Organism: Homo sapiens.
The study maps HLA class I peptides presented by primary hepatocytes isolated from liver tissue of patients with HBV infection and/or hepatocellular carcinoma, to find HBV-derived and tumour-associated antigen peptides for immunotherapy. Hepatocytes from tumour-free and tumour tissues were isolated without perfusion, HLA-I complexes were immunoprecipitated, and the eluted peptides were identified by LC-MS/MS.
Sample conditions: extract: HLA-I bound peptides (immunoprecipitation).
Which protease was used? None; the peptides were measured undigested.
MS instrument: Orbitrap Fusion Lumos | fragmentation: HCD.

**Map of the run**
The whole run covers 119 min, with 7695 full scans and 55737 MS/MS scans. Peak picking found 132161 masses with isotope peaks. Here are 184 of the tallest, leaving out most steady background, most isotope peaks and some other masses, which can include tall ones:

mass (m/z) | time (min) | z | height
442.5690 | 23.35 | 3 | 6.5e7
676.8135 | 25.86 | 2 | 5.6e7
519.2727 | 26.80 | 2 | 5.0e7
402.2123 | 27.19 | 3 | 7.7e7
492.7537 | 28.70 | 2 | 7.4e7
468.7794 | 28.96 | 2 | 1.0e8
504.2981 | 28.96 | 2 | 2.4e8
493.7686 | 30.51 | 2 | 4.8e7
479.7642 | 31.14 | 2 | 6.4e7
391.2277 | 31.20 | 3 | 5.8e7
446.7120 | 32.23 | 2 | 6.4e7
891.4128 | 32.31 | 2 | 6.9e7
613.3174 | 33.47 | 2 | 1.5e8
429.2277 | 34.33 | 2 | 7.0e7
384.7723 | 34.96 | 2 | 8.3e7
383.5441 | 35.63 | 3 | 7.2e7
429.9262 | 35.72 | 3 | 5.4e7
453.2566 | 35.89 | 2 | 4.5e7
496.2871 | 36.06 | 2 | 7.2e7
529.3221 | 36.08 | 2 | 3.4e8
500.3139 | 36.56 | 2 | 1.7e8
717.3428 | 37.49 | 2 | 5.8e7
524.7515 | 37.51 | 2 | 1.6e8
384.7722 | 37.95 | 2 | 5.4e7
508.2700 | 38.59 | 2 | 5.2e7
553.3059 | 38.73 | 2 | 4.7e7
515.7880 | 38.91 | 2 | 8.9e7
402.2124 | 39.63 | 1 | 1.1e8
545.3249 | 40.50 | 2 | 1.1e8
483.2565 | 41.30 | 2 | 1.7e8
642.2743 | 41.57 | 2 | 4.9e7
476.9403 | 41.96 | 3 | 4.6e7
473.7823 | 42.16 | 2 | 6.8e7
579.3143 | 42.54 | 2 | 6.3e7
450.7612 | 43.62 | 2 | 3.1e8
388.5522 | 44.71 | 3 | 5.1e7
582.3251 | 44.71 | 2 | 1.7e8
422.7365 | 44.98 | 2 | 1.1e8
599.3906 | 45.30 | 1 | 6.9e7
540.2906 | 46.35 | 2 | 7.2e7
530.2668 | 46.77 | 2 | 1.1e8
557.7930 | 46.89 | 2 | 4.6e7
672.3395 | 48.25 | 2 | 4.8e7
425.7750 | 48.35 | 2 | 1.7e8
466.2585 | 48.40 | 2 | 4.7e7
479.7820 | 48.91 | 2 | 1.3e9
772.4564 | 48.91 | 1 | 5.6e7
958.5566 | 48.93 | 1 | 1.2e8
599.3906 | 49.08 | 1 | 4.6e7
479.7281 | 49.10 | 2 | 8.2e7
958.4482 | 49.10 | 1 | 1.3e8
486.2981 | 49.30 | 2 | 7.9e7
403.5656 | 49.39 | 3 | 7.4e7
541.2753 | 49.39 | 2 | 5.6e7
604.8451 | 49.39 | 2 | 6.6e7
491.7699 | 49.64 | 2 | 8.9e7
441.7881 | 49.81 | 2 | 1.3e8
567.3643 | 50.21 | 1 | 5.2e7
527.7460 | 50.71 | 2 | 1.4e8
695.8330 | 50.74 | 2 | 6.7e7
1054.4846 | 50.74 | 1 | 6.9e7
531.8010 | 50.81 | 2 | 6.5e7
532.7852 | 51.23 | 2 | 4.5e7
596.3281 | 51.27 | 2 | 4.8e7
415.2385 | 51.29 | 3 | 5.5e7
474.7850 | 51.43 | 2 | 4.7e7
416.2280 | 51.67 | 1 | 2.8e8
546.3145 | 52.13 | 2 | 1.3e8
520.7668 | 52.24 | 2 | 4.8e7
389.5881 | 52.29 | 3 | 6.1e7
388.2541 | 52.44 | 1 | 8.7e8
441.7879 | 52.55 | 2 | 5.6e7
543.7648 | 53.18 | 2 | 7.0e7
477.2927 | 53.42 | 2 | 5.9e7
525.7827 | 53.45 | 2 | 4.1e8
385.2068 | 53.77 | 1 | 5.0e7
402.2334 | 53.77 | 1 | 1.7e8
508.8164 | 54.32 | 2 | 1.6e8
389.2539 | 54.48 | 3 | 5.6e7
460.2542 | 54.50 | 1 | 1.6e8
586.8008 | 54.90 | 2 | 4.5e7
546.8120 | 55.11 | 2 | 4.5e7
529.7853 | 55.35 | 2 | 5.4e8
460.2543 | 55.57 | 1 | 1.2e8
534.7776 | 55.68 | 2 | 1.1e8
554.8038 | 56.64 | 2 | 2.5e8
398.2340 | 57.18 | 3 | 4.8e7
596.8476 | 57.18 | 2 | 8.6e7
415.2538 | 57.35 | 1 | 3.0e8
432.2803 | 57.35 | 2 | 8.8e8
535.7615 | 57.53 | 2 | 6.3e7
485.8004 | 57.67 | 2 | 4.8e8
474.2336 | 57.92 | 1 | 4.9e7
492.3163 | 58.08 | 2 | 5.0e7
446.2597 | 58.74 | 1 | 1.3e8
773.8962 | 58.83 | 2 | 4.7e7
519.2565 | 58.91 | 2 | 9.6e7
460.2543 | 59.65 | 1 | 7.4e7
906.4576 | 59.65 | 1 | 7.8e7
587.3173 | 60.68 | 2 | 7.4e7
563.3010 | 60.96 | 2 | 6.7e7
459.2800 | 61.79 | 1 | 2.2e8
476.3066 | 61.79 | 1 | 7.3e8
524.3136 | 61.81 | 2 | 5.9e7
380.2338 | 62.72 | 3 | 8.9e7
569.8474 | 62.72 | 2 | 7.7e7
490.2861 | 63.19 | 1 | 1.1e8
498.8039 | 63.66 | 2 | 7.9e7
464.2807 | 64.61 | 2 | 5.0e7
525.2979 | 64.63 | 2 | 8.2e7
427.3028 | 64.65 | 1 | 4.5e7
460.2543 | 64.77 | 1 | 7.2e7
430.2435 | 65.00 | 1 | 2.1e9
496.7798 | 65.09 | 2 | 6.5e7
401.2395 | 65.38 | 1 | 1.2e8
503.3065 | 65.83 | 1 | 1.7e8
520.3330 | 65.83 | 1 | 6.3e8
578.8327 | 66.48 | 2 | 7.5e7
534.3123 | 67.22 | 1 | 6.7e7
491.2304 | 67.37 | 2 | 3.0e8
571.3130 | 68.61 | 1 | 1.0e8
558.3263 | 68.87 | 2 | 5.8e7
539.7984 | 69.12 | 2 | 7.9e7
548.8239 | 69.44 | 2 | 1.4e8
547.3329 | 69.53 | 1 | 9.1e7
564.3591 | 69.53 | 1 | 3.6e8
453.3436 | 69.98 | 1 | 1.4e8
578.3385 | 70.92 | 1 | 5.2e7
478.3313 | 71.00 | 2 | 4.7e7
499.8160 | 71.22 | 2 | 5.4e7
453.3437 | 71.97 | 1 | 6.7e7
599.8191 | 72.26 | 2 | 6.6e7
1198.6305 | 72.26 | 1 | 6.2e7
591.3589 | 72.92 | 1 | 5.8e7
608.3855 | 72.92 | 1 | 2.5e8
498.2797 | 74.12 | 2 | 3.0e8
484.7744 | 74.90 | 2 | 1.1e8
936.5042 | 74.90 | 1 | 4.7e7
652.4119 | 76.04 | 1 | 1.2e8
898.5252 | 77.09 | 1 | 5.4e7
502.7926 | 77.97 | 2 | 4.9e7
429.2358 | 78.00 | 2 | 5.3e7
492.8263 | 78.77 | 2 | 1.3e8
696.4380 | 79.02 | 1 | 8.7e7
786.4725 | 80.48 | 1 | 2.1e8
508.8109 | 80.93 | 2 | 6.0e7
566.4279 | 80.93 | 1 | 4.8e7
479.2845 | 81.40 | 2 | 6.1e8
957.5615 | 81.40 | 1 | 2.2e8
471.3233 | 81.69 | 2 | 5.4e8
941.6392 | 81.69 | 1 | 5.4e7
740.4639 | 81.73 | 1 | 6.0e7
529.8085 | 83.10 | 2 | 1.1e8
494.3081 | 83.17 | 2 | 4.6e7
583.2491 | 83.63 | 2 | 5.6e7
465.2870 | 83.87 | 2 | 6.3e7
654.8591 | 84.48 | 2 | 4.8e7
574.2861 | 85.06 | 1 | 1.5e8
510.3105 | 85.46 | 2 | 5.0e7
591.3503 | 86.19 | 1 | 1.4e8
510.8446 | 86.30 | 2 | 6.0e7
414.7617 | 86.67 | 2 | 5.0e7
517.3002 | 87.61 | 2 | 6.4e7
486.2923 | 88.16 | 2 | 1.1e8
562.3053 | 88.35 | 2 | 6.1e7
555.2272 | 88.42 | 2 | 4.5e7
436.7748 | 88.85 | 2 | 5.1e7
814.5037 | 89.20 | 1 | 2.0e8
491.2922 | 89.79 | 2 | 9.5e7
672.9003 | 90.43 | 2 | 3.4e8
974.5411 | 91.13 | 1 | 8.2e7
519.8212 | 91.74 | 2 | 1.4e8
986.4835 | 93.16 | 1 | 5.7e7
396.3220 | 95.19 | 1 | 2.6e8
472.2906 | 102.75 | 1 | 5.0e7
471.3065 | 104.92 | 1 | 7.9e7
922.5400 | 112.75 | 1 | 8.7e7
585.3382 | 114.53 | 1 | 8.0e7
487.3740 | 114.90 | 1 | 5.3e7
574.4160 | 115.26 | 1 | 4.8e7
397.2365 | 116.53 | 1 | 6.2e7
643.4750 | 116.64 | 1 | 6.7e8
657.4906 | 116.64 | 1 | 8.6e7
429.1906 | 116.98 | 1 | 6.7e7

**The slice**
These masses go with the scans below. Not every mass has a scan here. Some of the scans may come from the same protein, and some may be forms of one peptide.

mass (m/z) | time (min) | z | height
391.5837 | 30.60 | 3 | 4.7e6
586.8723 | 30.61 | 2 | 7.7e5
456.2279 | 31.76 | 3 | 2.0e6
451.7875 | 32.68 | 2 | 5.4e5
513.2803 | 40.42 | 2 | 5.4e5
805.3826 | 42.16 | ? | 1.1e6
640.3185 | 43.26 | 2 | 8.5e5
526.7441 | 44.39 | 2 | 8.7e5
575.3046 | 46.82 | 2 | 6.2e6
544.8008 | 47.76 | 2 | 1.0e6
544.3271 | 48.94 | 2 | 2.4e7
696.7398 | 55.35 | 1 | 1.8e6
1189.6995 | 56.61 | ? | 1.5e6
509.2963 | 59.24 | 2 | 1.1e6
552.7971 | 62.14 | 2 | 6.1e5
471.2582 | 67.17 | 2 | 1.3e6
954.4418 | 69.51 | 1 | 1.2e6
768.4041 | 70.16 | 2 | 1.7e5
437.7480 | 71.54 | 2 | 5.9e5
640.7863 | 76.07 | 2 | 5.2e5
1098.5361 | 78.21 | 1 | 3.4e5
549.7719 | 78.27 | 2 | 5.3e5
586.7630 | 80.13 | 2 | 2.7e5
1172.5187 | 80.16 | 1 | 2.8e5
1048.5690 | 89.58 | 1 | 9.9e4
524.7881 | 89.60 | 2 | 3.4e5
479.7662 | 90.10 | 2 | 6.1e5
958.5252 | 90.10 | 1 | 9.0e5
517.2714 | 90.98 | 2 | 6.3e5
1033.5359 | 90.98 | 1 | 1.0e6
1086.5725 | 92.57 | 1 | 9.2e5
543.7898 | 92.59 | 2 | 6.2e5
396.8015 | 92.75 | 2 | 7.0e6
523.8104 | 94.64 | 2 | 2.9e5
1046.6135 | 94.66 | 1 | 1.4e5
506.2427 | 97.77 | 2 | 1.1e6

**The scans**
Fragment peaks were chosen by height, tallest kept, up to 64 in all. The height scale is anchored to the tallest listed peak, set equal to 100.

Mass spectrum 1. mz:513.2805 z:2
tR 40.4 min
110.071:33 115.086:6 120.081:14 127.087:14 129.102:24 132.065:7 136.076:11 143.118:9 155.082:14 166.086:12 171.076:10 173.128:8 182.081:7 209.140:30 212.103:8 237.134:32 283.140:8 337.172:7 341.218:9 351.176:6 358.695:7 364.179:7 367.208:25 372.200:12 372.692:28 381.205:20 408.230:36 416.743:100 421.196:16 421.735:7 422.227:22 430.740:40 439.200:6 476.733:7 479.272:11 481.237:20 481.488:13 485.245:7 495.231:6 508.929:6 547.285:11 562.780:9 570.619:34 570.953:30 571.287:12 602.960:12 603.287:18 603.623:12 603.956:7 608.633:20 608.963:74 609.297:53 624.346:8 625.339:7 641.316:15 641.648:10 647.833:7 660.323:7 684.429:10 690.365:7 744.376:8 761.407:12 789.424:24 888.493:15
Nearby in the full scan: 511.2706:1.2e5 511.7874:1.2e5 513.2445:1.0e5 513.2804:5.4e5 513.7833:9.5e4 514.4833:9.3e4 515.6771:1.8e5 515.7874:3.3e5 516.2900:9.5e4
Potential peptides:
1) HVNKPNAVF [99%]
Protein: Zinc finger protein 25 (ZNF25, P17030)
Matched peaks: 166.09 y1 | 547.29 y5 | 789.42 y7 | 888.49 y8 | 237.13 b2 | 351.18 b3 | 479.27 b4 | 690.37 b6 | 761.41 b7 | 381.21 b7(2+) | 430.74 b8(2+) | 337.17 b6-NH3(2+) | 744.38 b7-NH3 | 372.20 b7-H2O(2+) | 372.69 b7-NH3(2+) | 421.74 b8-H2O(2+) | 422.23 b8-NH3(2+) | 209.14 a2 | 283.14 PNA internal | 110.07 imm H | 120.08 imm F

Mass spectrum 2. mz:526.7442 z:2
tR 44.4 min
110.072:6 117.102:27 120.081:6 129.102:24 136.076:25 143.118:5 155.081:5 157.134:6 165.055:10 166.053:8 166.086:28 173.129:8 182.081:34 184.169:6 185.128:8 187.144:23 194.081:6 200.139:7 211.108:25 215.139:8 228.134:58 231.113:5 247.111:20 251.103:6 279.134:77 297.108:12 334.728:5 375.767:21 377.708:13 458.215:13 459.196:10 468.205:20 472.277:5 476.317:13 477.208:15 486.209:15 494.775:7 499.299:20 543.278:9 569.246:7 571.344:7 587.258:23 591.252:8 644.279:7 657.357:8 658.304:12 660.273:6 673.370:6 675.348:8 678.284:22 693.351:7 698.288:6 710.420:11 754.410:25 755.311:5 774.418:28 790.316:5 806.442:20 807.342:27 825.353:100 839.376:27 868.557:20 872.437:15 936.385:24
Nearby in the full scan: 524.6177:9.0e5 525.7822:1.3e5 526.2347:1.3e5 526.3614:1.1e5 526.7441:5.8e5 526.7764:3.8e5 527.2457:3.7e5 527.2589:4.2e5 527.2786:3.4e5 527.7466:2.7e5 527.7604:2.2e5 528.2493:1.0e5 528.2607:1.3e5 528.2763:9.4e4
Potential peptides:
1) VQFSNHTGY [99%]
Protein: Pyridoxal kinase (PDXK, O00764)
Matched peaks: 182.08 y1 | 477.21 y4 | 591.25 y5 | 678.28 y6 | 825.35 y7 | 228.13 b2 | 459.20 y4-H2O | 660.27 y6-H2O | 807.34 y7-H2O | 936.39 y8-NH3 | 468.21 y8-H2O(2+) | 211.11 b2-NH3 | 200.14 a2 | 486.21 FSNH internal | 110.07 imm H | 120.08 imm F | 136.08 imm Y
Probable second peptide in the scan: TLKEVGEDY [z=2] - 215.14 b2 | 297.11 y2 | 472.28 b4 | 571.34 b5 | 839.38 y7 | 872.44 b8

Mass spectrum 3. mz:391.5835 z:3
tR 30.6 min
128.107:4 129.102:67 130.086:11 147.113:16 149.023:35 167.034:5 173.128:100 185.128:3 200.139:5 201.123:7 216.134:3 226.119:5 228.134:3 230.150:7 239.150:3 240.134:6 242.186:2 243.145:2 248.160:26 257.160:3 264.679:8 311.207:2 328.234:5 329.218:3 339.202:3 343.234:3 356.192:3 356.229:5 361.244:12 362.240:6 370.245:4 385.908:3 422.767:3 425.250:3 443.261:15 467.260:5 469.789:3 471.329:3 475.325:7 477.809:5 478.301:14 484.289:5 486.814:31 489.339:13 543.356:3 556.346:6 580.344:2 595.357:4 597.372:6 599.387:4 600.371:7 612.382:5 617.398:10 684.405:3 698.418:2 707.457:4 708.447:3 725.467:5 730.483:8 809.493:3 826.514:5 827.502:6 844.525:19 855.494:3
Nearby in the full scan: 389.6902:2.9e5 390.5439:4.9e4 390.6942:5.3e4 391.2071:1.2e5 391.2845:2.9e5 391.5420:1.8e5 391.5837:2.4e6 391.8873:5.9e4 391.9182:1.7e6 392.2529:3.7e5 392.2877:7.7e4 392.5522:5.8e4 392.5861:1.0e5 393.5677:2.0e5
Potential peptides:
1) SIKNIQKITK [99%]
Protein: ATP synthase F(1) complex subunit gamma, mitochondrial (ATP5F1C, P36542)
Matched peaks: 147.11 y1 | 248.16 y2 | 361.24 y3 | 489.34 y4 | 617.40 y5 | 730.48 y6 | 844.53 y7 | 422.77 y7(2+) | 486.81 y8(2+) | 543.36 y9(2+) | 201.12 b2 | 329.22 b3 | 443.26 b4 | 556.35 b5 | 684.41 b6 | 129.10 y1-H2O | 130.09 y1-NH3 | 230.15 y2-H2O | 343.23 y3-H2O | 471.33 y4-H2O | 599.39 y5-H2O | 600.37 y5-NH3 | 826.51 y7-H2O | 827.50 y7-NH3 | 477.81 y8-H2O(2+) | 478.30 y8-NH3(2+) | 311.21 b3-H2O | 425.25 b4-H2O | 173.13 a2 | 385.91 precursor-NH3(3+) | 200.14 NI-CO internal | 228.13 NI internal | 242.19 IK internal | 243.15 KN internal | 257.16 QK internal | 356.19 NIQ internal | 356.23 IKN internal | 370.25 IQK internal | 484.29 KNIQ internal

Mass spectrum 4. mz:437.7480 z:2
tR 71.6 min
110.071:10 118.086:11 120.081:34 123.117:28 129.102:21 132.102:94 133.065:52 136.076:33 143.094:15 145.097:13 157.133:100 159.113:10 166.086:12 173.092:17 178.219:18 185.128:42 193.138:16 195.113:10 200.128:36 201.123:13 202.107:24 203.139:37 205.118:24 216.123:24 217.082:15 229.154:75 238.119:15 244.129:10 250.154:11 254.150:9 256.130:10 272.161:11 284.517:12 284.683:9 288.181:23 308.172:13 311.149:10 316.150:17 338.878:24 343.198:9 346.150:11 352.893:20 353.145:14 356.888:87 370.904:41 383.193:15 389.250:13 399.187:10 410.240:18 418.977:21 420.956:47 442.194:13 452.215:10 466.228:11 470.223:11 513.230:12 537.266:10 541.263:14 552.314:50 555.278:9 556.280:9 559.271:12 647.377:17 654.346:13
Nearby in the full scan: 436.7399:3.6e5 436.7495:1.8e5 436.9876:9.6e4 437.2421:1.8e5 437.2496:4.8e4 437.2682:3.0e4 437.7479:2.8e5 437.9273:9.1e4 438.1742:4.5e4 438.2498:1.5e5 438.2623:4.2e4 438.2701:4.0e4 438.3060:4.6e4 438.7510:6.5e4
Potential peptides:
1) TDVAATLAI [80%]
Matched peaks: 132.10 y1 | 203.14 y2 | 217.08 b2 | 316.15 b3 | 559.27 b6 | 185.13 y2-H2O | 541.26 b6-H2O | 654.35 b7-H2O

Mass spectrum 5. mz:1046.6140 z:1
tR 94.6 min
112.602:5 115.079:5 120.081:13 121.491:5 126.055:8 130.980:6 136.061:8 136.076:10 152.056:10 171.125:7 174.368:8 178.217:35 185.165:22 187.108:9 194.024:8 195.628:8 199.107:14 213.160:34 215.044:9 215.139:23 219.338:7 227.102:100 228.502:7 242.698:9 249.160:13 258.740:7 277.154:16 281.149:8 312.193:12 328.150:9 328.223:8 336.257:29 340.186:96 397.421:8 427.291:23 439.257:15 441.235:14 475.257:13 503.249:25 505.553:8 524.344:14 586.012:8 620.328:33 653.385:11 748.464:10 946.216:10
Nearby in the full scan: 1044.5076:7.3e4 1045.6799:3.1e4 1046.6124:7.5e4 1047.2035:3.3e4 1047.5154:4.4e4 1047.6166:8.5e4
Potential peptides:
1) VLLTPEIYV [99%]
Protein: Ubiquitin conjugation factor E4 A (UBE4A, Q14139)
Matched peaks: 281.15 y2 | 620.33 y5 | 213.16 b2 | 427.29 b4 | 524.34 b5 | 653.39 b6 | 748.46 b7-H2O | 185.17 a2 | 312.19 LTP internal | 328.15 TPE internal | 328.22 LLT internal | 340.19 PEI internal | 441.24 LTPE internal | 503.25 PEIY internal | 136.08 imm Y

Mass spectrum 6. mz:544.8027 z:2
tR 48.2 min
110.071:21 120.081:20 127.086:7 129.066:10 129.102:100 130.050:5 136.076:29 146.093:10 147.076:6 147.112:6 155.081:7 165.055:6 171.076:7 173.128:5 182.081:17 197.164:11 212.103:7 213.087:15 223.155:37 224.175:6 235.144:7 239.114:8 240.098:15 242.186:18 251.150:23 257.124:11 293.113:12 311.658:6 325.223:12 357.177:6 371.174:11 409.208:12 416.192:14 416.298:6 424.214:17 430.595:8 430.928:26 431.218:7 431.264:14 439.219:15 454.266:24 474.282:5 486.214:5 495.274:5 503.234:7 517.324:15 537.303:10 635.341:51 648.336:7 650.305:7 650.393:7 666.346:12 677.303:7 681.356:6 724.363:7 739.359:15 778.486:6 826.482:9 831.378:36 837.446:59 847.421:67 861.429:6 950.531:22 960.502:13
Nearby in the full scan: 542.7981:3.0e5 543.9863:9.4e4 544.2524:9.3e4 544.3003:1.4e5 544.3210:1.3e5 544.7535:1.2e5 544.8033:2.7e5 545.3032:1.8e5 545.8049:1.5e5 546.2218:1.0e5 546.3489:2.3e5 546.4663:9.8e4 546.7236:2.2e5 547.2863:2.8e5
Potential peptides:
1) KLPDPVKEY [99%]
Protein: Leucine-rich repeat serine/threonine-protein kinase 2 (LRRK2, Q5S007)
Matched peaks: 182.08 y1 | 439.22 y3 | 635.34 y5 | 847.42 y7 | 424.21 y7(2+) | 960.50 y8 | 242.19 b2 | 454.27 b4 | 650.39 b6 | 778.49 b7 | 293.11 y2-H2O | 224.18 b2-H2O | 325.22 PVK internal | 409.21 PDPV internal | 537.30 PDPVK internal | 666.35 PDPVKE internal | 136.08 imm Y

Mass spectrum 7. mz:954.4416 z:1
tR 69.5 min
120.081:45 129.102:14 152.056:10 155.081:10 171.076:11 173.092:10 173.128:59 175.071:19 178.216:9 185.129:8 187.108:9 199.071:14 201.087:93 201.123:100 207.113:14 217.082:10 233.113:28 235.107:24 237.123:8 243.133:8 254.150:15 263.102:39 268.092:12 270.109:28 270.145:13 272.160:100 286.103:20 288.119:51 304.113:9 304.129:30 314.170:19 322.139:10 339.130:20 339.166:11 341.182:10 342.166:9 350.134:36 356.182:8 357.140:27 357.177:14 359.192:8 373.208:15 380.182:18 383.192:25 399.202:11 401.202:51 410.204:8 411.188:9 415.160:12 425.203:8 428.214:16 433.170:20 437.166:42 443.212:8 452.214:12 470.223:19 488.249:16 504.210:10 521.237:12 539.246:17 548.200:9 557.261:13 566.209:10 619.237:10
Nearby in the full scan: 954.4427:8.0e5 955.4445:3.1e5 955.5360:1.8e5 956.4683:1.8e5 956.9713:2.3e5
Potential peptides:
1) SLAESSFDV [99%]
Protein: UDP-glucuronosyltransferase 1A1 (UGT1A1, P22309)
Matched peaks: 233.11 y2 | 380.18 y3 | 201.12 b2 | 272.16 b3 | 401.20 b4 | 383.19 b4-H2O | 470.22 b5-H2O | 557.26 b6-H2O | 173.13 a2 | 373.21 a4 | 270.11 AES-H2O internal | 286.10 ESS-H2O internal | 288.12 AES internal | 304.11 ESS internal | 304.13 SSF-H2O internal | 314.17 LAE internal | 322.14 SSF internal | 350.13 SFD internal | 437.17 SSFD internal | 120.08 imm F

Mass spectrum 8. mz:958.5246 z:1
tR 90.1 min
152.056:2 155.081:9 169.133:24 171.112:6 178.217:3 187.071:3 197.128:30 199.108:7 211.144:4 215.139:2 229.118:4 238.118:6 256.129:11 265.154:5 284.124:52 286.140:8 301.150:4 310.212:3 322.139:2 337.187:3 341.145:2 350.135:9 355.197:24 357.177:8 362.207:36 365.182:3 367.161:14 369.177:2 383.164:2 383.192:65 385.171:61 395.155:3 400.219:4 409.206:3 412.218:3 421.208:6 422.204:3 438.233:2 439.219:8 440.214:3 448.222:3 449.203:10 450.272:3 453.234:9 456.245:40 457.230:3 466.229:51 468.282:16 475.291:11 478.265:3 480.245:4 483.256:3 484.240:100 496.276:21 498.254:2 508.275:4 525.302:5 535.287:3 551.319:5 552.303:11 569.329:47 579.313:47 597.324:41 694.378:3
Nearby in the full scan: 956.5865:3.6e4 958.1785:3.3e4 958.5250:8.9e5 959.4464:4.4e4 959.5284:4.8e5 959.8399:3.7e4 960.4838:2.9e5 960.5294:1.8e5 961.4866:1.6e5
Potential peptides:
1) TPGEVIPVF [99%]
Protein: Arrestin domain-containing protein 2 (ARRDC2, Q8TBH0)
Matched peaks: 265.15 y2 | 362.21 y3 | 475.29 y4 | 199.11 b2 | 256.13 b3 | 385.17 b4 | 484.24 b5 | 597.32 b6 | 694.38 b7 | 367.16 b4-H2O | 466.23 b5-H2O | 579.31 b6-H2O | 171.11 a2 | 357.18 a4 | 456.25 a5 | 569.33 a6 | 155.08 PG internal | 169.13 PV-CO internal | 187.07 GE internal | 197.13 PV internal | 211.14 IP internal | 229.12 EV internal | 284.12 PGE internal | 286.14 GEV internal | 310.21 VIP internal | 383.19 PGEV internal | 496.28 PGEVI internal

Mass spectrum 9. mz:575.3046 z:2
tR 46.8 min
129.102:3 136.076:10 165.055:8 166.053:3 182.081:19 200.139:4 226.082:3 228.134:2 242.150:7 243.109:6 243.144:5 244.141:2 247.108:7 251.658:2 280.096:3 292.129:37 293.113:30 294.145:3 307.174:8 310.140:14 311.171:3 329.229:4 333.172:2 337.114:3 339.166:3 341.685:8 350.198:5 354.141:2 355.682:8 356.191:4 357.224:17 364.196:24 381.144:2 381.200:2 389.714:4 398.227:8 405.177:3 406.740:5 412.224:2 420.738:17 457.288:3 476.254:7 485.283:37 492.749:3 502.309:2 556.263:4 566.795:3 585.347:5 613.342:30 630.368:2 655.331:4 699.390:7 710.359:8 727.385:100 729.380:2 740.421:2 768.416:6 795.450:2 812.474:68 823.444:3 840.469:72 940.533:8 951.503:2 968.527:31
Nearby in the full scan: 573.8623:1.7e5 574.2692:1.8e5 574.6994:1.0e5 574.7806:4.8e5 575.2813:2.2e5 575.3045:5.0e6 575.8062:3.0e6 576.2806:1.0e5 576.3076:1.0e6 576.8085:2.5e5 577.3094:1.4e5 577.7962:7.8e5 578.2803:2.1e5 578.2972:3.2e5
Potential peptides:
1) RSIQQNIQY [99%]
Protein: Nuclear receptor subfamily 1 group D member 2 (NR1D2, Q14995) (or a close relative)
Matched peaks: 182.08 y1 | 310.14 y2 | 244.14 b2 | 357.22 b3 | 485.28 b4 | 243.14 b4(2+) | 613.34 b5 | 307.17 b5(2+) | 727.39 b6 | 364.20 b6(2+) | 840.47 b7 | 420.74 b7(2+) | 968.53 b8 | 292.13 y2-H2O | 293.11 y2-NH3 | 710.36 b6-NH3 | 355.68 b6-NH3(2+) | 823.44 b7-NH3 | 412.22 b7-NH3(2+) | 951.50 b8-NH3 | 476.25 b8-NH3(2+) | 329.23 a3 | 457.29 a4 | 585.35 a5 | 699.39 a6 | 812.47 a7 | 940.53 a8 | 566.80 precursor-NH3(2+) | 200.14 NI-CO internal | 228.13 NI internal | 242.15 IQ internal | 243.11 QN internal | 356.19 QNI internal | 136.08 imm Y

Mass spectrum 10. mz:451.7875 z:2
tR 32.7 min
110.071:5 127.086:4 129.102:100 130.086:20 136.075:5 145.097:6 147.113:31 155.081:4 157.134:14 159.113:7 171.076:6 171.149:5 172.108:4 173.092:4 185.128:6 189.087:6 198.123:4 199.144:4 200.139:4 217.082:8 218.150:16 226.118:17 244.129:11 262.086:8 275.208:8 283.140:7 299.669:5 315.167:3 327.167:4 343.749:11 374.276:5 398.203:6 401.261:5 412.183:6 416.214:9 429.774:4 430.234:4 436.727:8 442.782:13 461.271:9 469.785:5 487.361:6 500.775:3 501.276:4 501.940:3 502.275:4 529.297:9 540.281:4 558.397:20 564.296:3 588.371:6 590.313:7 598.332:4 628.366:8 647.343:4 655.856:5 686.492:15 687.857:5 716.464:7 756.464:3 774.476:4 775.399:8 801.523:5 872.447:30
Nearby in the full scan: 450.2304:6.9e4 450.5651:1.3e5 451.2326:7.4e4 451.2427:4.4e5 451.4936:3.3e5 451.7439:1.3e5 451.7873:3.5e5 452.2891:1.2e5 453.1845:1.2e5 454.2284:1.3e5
Potential peptides:
1) TDKAIVKK [99%]
Protein: Phospholipase A and acyltransferase 3 (PLAAT3, P53816)
Matched peaks: 147.11 y1 | 275.21 y2 | 374.28 y3 | 487.36 y4 | 558.40 y5 | 686.49 y6 | 343.75 y6(2+) | 801.52 y7 | 401.26 y7(2+) | 217.08 b2 | 416.21 b4 | 529.30 b5 | 628.37 b6 | 756.46 b7 | 129.10 y1-H2O | 130.09 y1-NH3 | 327.17 b3-H2O | 398.20 b4-H2O | 189.09 a2 | 442.78 precursor-H2O(2+) | 315.17 DKA internal

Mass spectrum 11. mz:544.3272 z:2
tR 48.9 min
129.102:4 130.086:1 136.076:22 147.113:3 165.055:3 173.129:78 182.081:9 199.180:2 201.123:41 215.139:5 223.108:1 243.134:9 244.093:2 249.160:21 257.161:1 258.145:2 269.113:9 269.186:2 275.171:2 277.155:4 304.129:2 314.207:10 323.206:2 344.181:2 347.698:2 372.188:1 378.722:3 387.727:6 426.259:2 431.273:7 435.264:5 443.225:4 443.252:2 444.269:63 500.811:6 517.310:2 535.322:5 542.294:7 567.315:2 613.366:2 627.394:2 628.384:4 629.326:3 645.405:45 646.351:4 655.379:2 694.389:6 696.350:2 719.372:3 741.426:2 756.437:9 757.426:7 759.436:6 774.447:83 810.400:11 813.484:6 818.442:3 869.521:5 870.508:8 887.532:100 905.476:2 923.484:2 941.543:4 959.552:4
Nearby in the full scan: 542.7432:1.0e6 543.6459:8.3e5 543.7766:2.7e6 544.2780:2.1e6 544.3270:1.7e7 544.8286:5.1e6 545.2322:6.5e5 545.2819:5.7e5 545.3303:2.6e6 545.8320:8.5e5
Potential peptides:
1) SIIETLRQK [99%]
Protein: Heat shock protein HSP 90-alpha (HSP90AA1, P07900)
Matched peaks: 147.11 y1 | 275.17 y2 | 431.27 y3 | 645.41 y5 | 323.21 y5(2+) | 774.45 y6 | 387.73 y6(2+) | 887.53 y7 | 444.27 y7(2+) | 500.81 y8(2+) | 201.12 b2 | 314.21 b3 | 443.25 b4 | 813.48 b7 | 941.54 b8 | 129.10 y1-H2O | 130.09 y1-NH3 | 257.16 y2-H2O | 258.15 y2-NH3 | 627.39 y5-H2O | 628.38 y5-NH3 | 756.44 y6-H2O | 757.43 y6-NH3 | 378.72 y6-H2O(2+) | 869.52 y7-H2O | 870.51 y7-NH3 | 435.26 y7-H2O(2+) | 173.13 a2 | 535.32 precursor-H2O(2+) | 215.14 TL internal | 243.13 IE internal | 344.18 IET internal
Probable second peptide in the scan: YLNEKAVSY [z=2] - 182.08 y1 | 269.11 y2 | 277.16 b2 | 567.32 y5 | 719.37 b6 | 810.40 y7 | 818.44 b7 | 905.48 b8 | 923.48 y8

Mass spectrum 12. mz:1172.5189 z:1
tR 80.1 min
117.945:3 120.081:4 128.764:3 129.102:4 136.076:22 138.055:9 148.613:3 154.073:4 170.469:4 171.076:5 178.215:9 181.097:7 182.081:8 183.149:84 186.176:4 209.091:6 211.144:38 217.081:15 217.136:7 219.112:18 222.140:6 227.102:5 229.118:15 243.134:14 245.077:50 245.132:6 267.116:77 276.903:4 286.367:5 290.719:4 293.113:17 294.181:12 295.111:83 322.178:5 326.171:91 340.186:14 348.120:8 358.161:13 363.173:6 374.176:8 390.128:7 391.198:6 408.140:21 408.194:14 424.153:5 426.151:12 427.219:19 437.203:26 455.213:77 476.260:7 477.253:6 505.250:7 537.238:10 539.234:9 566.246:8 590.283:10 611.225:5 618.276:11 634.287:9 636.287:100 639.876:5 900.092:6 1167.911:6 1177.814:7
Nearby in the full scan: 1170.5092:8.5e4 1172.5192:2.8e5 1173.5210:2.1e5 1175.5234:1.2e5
Potential peptides:
1) YMIEPIDEY [99%]
Protein: Heat shock protein HSP 90-alpha (HSP90AA1, P07900)
Matched peaks: 182.08 y1 | 426.15 y3 | 539.23 y4 | 636.29 y5 | 295.11 b2 | 408.19 b3 | 537.24 b4 | 634.29 b5 | 293.11 y2-H2O | 408.14 y3-H2O | 618.28 y5-H2O | 267.12 a2 | 322.18 IEP-H2O internal | 326.17 PID internal | 340.19 IEP internal | 358.16 IDE internal | 374.18 MIE internal | 455.21 EPID internal | 136.08 imm Y

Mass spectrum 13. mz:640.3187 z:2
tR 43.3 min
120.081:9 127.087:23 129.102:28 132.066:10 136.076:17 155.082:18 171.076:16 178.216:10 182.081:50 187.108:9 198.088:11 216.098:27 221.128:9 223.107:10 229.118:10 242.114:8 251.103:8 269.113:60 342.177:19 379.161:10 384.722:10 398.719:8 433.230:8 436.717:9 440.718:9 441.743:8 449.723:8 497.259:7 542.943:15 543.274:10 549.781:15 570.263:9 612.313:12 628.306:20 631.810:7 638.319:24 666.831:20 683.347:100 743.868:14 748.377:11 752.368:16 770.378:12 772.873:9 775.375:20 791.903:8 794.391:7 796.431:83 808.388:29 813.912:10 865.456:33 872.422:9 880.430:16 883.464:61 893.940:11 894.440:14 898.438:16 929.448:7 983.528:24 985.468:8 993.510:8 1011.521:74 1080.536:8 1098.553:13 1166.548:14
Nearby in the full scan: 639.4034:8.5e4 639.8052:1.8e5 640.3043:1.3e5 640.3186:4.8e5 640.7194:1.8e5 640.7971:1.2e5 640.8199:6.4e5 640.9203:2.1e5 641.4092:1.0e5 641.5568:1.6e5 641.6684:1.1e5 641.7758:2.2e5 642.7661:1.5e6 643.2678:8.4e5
Potential peptides:
1) IPRNSDISQSY [99%]
Protein: Protein MTSS 1 (MTSS1, O43312)
Matched peaks: 182.08 y1 | 269.11 y2 | 1166.55 y10 | 683.35 b6 | 342.18 b6(2+) | 796.43 b7 | 398.72 b7(2+) | 883.46 b8 | 1011.52 b9 | 1098.55 b10 | 549.78 b10(2+) | 251.10 y2-H2O | 379.16 y3-H2O | 865.46 b8-H2O | 433.23 b8-H2O(2+) | 993.51 b9-H2O | 497.26 b9-H2O(2+) | 1080.54 b10-H2O | 983.53 a9 | 631.81 precursor-NH3(2+) | 198.09 SQ-H2O internal | 216.10 SQ internal | 229.12 DI internal | 570.26 PRNSD internal | 136.08 imm Y

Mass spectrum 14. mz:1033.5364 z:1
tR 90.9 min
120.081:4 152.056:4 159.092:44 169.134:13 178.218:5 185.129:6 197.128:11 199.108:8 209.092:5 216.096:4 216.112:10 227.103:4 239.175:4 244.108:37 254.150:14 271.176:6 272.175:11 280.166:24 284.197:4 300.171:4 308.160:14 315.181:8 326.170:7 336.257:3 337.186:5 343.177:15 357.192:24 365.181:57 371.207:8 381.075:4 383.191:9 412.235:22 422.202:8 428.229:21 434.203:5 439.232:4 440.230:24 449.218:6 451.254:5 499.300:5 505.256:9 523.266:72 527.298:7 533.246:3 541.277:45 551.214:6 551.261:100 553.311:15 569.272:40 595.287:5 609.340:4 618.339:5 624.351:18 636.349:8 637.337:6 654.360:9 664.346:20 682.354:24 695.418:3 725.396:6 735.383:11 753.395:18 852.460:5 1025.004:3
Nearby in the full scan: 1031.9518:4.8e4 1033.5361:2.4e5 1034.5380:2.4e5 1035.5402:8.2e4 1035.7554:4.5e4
Potential peptides:
1) EPVGWIAVY [95%]
Protein: UPF0696 protein C11orf68 (C11orf68, Q9H3H3)
Matched peaks: 227.10 b2 | 326.17 b3 | 383.19 b4 | 569.27 b5 | 682.35 b6 | 753.40 b7 | 852.46 b8 | 365.18 b4-H2O | 551.26 b5-H2O | 664.35 b6-H2O | 735.38 b7-H2O | 199.11 a2 | 541.28 a5 | 654.36 a6 | 725.40 a7 | 254.15 PVG internal | 284.20 IAV internal | 343.18 VGW internal | 357.19 GWI internal | 371.21 WIA internal | 428.23 GWIA internal | 440.23 PVGW internal | 553.31 PVGWI internal | 624.35 PVGWIA internal | 159.09 imm W

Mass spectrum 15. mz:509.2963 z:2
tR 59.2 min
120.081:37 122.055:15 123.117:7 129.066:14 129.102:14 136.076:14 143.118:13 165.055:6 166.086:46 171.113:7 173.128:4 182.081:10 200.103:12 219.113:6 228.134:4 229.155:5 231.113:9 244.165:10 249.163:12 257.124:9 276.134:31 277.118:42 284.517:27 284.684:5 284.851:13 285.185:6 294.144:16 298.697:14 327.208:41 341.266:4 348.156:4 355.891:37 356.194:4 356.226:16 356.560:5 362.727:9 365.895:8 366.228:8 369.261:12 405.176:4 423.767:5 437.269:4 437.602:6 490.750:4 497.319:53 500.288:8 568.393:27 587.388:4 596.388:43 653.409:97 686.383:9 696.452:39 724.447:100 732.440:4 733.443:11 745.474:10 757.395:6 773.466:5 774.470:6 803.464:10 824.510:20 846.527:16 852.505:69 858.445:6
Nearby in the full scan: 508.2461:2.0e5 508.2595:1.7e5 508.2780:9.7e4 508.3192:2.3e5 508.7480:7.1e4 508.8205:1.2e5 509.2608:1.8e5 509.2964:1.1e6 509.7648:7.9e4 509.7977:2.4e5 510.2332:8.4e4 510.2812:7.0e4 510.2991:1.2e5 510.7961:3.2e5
Potential peptides:
1) RVIQVGAQF [99%]
Protein: FYVE, RhoGEF and PH domain-containing protein 2 (FGD2, Q7Z6J4)
Matched peaks: 166.09 y1 | 294.14 y2 | 369.26 b3 | 497.32 b4 | 249.16 b4(2+) | 596.39 b5 | 298.70 b5(2+) | 653.41 b6 | 327.21 b6(2+) | 724.45 b7 | 362.73 b7(2+) | 852.51 b8 | 276.13 y2-H2O | 277.12 y2-NH3 | 348.16 y3-NH3 | 405.18 y4-NH3 | 341.27 a3 | 568.39 a5 | 696.45 a7 | 824.51 a8 | 500.29 precursor-H2O(2+) | 129.07 GA internal | 200.10 AQ internal | 228.13 QV internal | 257.12 GAQ internal | 356.19 QVGA internal | 120.08 imm F

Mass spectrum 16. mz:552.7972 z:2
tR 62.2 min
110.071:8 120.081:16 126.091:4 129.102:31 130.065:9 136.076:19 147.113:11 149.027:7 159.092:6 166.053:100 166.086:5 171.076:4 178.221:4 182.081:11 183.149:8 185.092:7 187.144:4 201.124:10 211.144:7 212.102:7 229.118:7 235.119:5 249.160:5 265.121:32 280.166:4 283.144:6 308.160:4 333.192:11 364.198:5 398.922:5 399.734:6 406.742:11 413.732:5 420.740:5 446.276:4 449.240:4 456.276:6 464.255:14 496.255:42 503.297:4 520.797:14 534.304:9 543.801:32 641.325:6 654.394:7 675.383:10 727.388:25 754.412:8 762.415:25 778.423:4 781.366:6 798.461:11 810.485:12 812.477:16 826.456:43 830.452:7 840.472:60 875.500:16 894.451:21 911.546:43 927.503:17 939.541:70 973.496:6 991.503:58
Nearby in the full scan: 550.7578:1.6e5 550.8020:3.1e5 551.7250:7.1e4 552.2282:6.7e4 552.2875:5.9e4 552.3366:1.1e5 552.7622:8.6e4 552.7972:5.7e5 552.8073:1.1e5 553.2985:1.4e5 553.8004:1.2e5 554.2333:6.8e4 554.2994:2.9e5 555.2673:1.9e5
Potential peptides:
1) IPLRSSWVM[Oxidation] [99%]
Protein: Guanine nucleotide-binding protein G(I)/G(S)/G(T) subunit beta-2 (GNB2, P62879) (or a close relative)
Matched peaks: 166.05 y1 | 265.12 y2 | 781.37 y6 | 894.45 y7 | 991.50 y8 | 496.26 y8(2+) | 211.14 b2 | 654.39 b6 | 840.47 b7 | 420.74 b7(2+) | 939.54 b8 | 201.12 y2-CH4SO | 830.45 y7-CH4SO | 927.50 y8-CH4SO | 973.50 y8-H2O | 464.26 y8-CH4SO(2+) | 183.15 a2 | 812.48 a7 | 911.55 a8 | 520.80 precursor-CH4SO(2+) | 727.39 PLRSSW internal | 159.09 imm W

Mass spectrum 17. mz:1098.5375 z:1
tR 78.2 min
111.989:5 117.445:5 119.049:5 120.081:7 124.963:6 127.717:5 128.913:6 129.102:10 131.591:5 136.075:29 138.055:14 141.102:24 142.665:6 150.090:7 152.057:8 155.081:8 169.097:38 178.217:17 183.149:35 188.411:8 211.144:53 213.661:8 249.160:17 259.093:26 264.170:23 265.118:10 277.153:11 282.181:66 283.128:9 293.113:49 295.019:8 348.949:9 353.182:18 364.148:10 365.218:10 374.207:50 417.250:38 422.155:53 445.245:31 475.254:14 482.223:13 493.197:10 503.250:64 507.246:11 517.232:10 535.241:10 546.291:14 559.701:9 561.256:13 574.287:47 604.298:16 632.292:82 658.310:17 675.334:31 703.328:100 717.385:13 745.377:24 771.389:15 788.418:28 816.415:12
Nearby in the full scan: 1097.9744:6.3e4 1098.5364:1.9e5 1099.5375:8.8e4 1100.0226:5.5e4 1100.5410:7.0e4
Potential peptides:
1) APLYEEITY [99%]
Protein: E3 ubiquitin-protein ligase MGRN1 (MGRN1, O60291)
Matched peaks: 283.13 y2 | 169.10 b2 | 282.18 b3 | 445.25 b4 | 574.29 b5 | 703.33 b6 | 816.42 b7 | 265.12 y2-H2O | 507.25 y4-H2O | 141.10 a2 | 417.25 a4 | 546.29 a5 | 675.33 a6 | 788.42 a7 | 374.21 PLY internal | 422.16 YEE internal | 503.25 PLYE internal | 535.24 LYEE internal | 632.29 PLYEE internal | 745.38 PLYEEI internal | 136.08 imm Y

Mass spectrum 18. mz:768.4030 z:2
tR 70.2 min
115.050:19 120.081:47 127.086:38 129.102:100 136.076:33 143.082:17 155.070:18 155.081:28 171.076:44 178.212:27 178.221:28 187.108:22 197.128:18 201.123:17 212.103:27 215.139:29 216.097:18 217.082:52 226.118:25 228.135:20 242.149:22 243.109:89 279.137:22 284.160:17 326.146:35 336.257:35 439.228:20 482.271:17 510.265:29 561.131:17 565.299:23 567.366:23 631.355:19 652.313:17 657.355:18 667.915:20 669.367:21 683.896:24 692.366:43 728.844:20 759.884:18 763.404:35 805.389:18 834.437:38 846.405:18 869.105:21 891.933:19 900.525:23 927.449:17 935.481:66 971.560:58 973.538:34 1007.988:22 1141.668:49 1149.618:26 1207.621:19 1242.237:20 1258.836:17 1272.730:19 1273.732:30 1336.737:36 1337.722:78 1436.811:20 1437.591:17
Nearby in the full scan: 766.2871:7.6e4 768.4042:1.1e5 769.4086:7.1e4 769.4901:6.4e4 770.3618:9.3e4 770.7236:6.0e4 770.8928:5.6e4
Potential peptides:
1) SEVATLTAAGKEVM[Oxidation]L [99%]
Protein: ATP synthase F(1) complex subunit gamma, mitochondrial (ATP5F1C, P36542)
Matched peaks: 279.14 y2 | 692.37 y6 | 763.40 y7 | 834.44 y8 | 935.48 y9 | 1149.62 y11 | 217.08 b2 | 215.14 y2-CH4SO | 759.88 precursor-NH3(2+)

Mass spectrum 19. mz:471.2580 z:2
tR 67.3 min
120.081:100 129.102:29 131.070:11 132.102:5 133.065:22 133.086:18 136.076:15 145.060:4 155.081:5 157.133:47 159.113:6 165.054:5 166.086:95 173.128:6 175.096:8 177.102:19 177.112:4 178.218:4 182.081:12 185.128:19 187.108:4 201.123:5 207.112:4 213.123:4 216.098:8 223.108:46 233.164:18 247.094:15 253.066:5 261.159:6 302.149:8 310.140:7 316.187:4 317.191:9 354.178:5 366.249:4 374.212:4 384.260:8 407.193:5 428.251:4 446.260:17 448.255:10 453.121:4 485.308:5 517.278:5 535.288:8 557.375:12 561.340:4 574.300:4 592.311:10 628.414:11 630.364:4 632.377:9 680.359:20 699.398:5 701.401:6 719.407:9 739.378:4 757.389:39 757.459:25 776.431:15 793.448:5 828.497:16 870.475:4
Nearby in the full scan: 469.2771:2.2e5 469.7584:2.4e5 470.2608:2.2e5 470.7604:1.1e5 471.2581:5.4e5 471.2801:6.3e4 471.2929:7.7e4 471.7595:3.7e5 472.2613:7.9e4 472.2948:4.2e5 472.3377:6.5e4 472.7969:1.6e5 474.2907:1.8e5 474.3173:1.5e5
Potential peptides:
1) ALKATFSGF [99%]
Protein: Protein C-ets-1 (ETS1, P14921) (or a close relative)
Matched peaks: 166.09 y1 | 223.11 y2 | 310.14 y3 | 757.39 y7 | 870.48 y8 | 185.13 b2 | 384.26 b4 | 485.31 b5 | 632.38 b6 | 719.41 b7 | 776.43 b8 | 739.38 y7-H2O | 366.25 b4-H2O | 701.40 b7-H2O | 157.13 a2 | 145.06 SG internal | 407.19 ATFS internal | 448.26 KATF internal | 120.08 imm F

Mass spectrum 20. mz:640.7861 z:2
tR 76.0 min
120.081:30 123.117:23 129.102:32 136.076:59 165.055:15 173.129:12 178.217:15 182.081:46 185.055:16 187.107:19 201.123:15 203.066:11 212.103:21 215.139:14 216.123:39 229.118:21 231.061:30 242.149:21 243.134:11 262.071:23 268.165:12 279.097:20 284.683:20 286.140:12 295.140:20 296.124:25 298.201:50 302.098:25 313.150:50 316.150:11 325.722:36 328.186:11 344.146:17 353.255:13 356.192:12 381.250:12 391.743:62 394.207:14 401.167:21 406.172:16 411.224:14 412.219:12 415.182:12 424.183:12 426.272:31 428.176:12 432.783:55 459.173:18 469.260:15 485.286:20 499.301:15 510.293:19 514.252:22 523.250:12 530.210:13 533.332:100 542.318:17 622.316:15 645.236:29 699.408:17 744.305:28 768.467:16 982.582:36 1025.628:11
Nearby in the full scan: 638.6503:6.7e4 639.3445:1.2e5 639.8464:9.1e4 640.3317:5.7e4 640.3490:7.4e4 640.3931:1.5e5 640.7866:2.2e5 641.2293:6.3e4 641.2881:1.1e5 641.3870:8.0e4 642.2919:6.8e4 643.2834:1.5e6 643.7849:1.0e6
Potential peptides:
1) DDIDADVLQNY [99%]
Protein: ATP synthase F(1) complex subunit gamma, mitochondrial (ATP5F1C, P36542)
Matched peaks: 182.08 y1 | 296.12 y2 | 424.18 y3 | 231.06 b2 | 344.15 b3 | 459.17 b4 | 530.21 b5 | 645.24 b6 | 744.31 b7 | 279.10 y2-NH3 | 406.17 y3-H2O | 203.07 a2 | 316.15 a3 | 286.14 ADV internal | 302.10 DAD internal | 328.19 DVL internal | 356.19 LQN internal | 401.17 DADV internal | 415.18 DIDA internal | 136.08 imm Y

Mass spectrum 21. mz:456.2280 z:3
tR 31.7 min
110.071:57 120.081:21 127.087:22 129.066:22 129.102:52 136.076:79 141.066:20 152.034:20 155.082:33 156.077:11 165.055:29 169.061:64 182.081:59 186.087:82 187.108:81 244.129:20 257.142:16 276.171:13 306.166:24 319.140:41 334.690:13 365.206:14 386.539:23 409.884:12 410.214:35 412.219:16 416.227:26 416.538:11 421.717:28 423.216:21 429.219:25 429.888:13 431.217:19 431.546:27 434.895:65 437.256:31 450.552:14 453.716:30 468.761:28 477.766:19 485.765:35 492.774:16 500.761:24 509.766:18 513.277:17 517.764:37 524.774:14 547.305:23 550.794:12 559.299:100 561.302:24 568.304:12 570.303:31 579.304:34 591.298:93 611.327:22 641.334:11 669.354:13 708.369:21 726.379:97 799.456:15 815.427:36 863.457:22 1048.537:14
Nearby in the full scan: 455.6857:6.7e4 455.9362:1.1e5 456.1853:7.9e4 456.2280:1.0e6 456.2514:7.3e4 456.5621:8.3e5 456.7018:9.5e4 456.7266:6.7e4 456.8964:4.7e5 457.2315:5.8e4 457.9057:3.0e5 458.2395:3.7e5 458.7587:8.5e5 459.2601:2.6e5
Potential peptides:
1) GQFKGRNIM[Oxidation]HY [99%]
Protein: Nuclear receptor subfamily 1 group D member 2 (NR1D2, Q14995)
Matched peaks: 182.08 y1 | 319.14 y2 | 453.72 y7(2+) | 517.76 y8(2+) | 591.30 y9(2+) | 186.09 b2 | 1048.54 b9 | 524.77 b9(2+) | 421.72 y7-CH4SO(2+) | 485.77 y8-CH4SO(2+) | 559.30 y9-CH4SO(2+) | 169.06 b2-NH3 | 434.90 precursor-CH4SO(3+) | 450.55 precursor-NH3(3+) | 110.07 imm H | 120.08 imm F | 136.08 imm Y

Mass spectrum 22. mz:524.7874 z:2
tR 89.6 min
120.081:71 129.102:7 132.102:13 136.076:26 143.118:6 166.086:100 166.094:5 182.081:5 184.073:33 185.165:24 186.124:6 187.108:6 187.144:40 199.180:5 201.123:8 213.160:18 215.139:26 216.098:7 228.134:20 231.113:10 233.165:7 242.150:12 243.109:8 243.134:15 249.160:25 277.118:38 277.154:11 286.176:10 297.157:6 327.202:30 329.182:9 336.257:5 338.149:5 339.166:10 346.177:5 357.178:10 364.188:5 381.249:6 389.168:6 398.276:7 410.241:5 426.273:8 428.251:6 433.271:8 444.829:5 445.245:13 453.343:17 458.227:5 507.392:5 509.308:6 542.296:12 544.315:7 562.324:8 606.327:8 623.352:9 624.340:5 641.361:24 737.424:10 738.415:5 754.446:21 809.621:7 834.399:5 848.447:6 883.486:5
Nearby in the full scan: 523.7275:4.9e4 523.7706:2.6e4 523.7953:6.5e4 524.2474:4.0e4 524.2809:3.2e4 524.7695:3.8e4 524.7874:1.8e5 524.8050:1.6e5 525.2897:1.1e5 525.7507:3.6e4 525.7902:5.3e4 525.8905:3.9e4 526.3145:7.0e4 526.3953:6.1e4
Potential peptides:
1) VLNVTNLEF [99%]
Protein: Lysine-specific demethylase PHF2 (PHF2, O75151)
Matched peaks: 166.09 y1 | 213.16 b2 | 327.20 b3 | 426.27 b4 | 641.36 b6 | 754.45 b7 | 883.49 b8 | 277.12 y2-H2O | 509.31 b5-H2O | 623.35 b6-H2O | 624.34 b6-NH3 | 737.42 b7-NH3 | 185.17 a2 | 398.28 a4 | 201.12 VT internal | 215.14 LE-CO internal | 216.10 TN internal | 228.13 LN internal | 243.13 LE internal | 329.18 TNL internal | 339.17 NLE-H2O internal | 357.18 NLE internal | 428.25 LNVT internal | 458.23 TNLE internal | 120.08 imm F

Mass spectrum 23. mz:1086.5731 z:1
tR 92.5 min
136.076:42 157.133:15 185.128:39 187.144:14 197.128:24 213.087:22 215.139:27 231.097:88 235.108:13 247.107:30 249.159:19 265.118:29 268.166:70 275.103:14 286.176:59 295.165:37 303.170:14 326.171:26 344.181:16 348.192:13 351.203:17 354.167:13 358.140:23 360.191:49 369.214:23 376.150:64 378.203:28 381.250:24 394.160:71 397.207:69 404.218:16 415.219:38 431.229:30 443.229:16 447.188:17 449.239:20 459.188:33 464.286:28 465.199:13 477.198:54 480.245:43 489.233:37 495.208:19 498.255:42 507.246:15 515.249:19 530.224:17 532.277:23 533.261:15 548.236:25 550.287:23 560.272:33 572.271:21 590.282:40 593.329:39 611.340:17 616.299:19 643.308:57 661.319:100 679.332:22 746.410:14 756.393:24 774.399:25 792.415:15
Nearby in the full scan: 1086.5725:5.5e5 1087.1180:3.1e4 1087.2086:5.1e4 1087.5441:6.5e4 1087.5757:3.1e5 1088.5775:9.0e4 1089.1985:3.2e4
Potential peptides:
1) ALTEYTLYL [99%]
Protein: Ubiquitin conjugation factor E4 A (UBE4A, Q14139)
Matched peaks: 295.17 y2 | 185.13 b2 | 286.18 b3 | 415.22 b4 | 679.33 b6 | 792.42 b7 | 397.21 b4-H2O | 560.27 b5-H2O | 661.32 b6-H2O | 774.40 b7-H2O | 157.13 a2 | 326.17 LTE-H2O internal | 344.18 LTE internal | 360.19 YTL-H2O internal | 376.15 TEY-H2O internal | 378.20 YTL internal | 394.16 TEY internal | 495.21 TEYT internal | 507.25 LTEY internal | 136.08 imm Y

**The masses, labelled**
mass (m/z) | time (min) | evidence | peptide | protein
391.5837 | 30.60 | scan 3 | SIKNIQKITK | ATP5F1C
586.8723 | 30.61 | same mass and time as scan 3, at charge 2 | SIKNIQKITK | ATP5F1C
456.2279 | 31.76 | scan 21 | GQFKGRNIM[Oxidation]HY | NR1D2
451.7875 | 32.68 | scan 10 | TDKAIVKK | PLAAT3
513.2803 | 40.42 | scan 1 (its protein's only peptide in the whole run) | HVNKPNAVF | ZNF25 (rests on one peptide)
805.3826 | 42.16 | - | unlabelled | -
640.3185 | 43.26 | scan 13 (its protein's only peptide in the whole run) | IPRNSDISQSY | MTSS1 (rests on one peptide)
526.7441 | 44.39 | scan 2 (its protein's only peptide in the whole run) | VQFSNHTGY | PDXK (rests on one peptide)
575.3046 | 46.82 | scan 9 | RSIQQNIQY | NR1D2 (or a close relative)
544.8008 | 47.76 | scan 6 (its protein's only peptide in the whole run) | KLPDPVKEY | LRRK2 (rests on one peptide)
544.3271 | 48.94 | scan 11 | SIIETLRQK | HSP90AA1
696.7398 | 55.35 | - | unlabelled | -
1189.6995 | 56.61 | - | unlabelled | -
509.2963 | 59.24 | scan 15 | RVIQVGAQF | FGD2
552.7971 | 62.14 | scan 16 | IPLRSSWVM[Oxidation] | GNB2 (or a close relative)
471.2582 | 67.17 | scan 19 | ALKATFSGF | ETS1 (or a close relative)
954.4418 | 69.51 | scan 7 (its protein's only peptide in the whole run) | SLAESSFDV | UGT1A1 (rests on one peptide)
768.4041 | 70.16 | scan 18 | SEVATLTAAGKEVM[Oxidation]L | ATP5F1C
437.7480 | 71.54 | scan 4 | TDVAATLAI (uncertain) | -
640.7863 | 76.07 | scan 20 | DDIDADVLQNY | ATP5F1C
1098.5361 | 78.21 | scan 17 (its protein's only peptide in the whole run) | APLYEEITY | MGRN1 (rests on one peptide)
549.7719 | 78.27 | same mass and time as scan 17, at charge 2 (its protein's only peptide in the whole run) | APLYEEITY | MGRN1 (rests on one peptide)
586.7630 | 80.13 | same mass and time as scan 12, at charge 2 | YMIEPIDEY | HSP90AA1
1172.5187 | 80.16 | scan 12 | YMIEPIDEY | HSP90AA1
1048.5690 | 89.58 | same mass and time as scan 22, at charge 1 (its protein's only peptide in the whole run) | VLNVTNLEF | PHF2 (rests on one peptide)
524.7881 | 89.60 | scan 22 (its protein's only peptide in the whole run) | VLNVTNLEF | PHF2 (rests on one peptide)
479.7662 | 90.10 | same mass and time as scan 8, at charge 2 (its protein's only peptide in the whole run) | TPGEVIPVF | ARRDC2 (rests on one peptide)
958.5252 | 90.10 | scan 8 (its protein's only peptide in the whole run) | TPGEVIPVF | ARRDC2 (rests on one peptide)
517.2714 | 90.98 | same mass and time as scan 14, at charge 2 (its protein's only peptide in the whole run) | EPVGWIAVY | C11orf68 (rests on one peptide)
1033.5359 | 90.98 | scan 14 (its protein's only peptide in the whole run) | EPVGWIAVY | C11orf68 (rests on one peptide)
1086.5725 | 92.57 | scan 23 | ALTEYTLYL | UBE4A
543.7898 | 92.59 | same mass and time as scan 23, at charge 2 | ALTEYTLYL | UBE4A
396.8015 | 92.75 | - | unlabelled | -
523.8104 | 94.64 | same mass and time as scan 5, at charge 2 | VLLTPEIYV | UBE4A
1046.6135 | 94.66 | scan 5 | VLLTPEIYV | UBE4A
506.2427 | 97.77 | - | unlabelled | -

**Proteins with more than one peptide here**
- Scans 3, 18 and 20: 3 peptides of ATP synthase F(1) complex subunit gamma, mitochondrial (ATP5F1C, P36542). These scans cover residues 37-46, 116-130 and 219-229 of its 298 residues.
- Scans 5 and 23: 2 peptides of Ubiquitin conjugation factor E4 A (UBE4A, Q14139). These scans cover residues 213-221 and 512-520 of its 1066 residues.
- Scans 9 and 21: 2 peptides of Nuclear receptor subfamily 1 group D member 2 (NR1D2, Q14995). These scans cover residues 129-137 and 320-330 of its 579 residues. 1 of the peptides could also come from a close relative.
- Scans 11 and 12: 2 peptides of Heat shock protein HSP 90-alpha (HSP90AA1, P07900). These scans cover residues 520-528 and 641-649 of its 732 residues.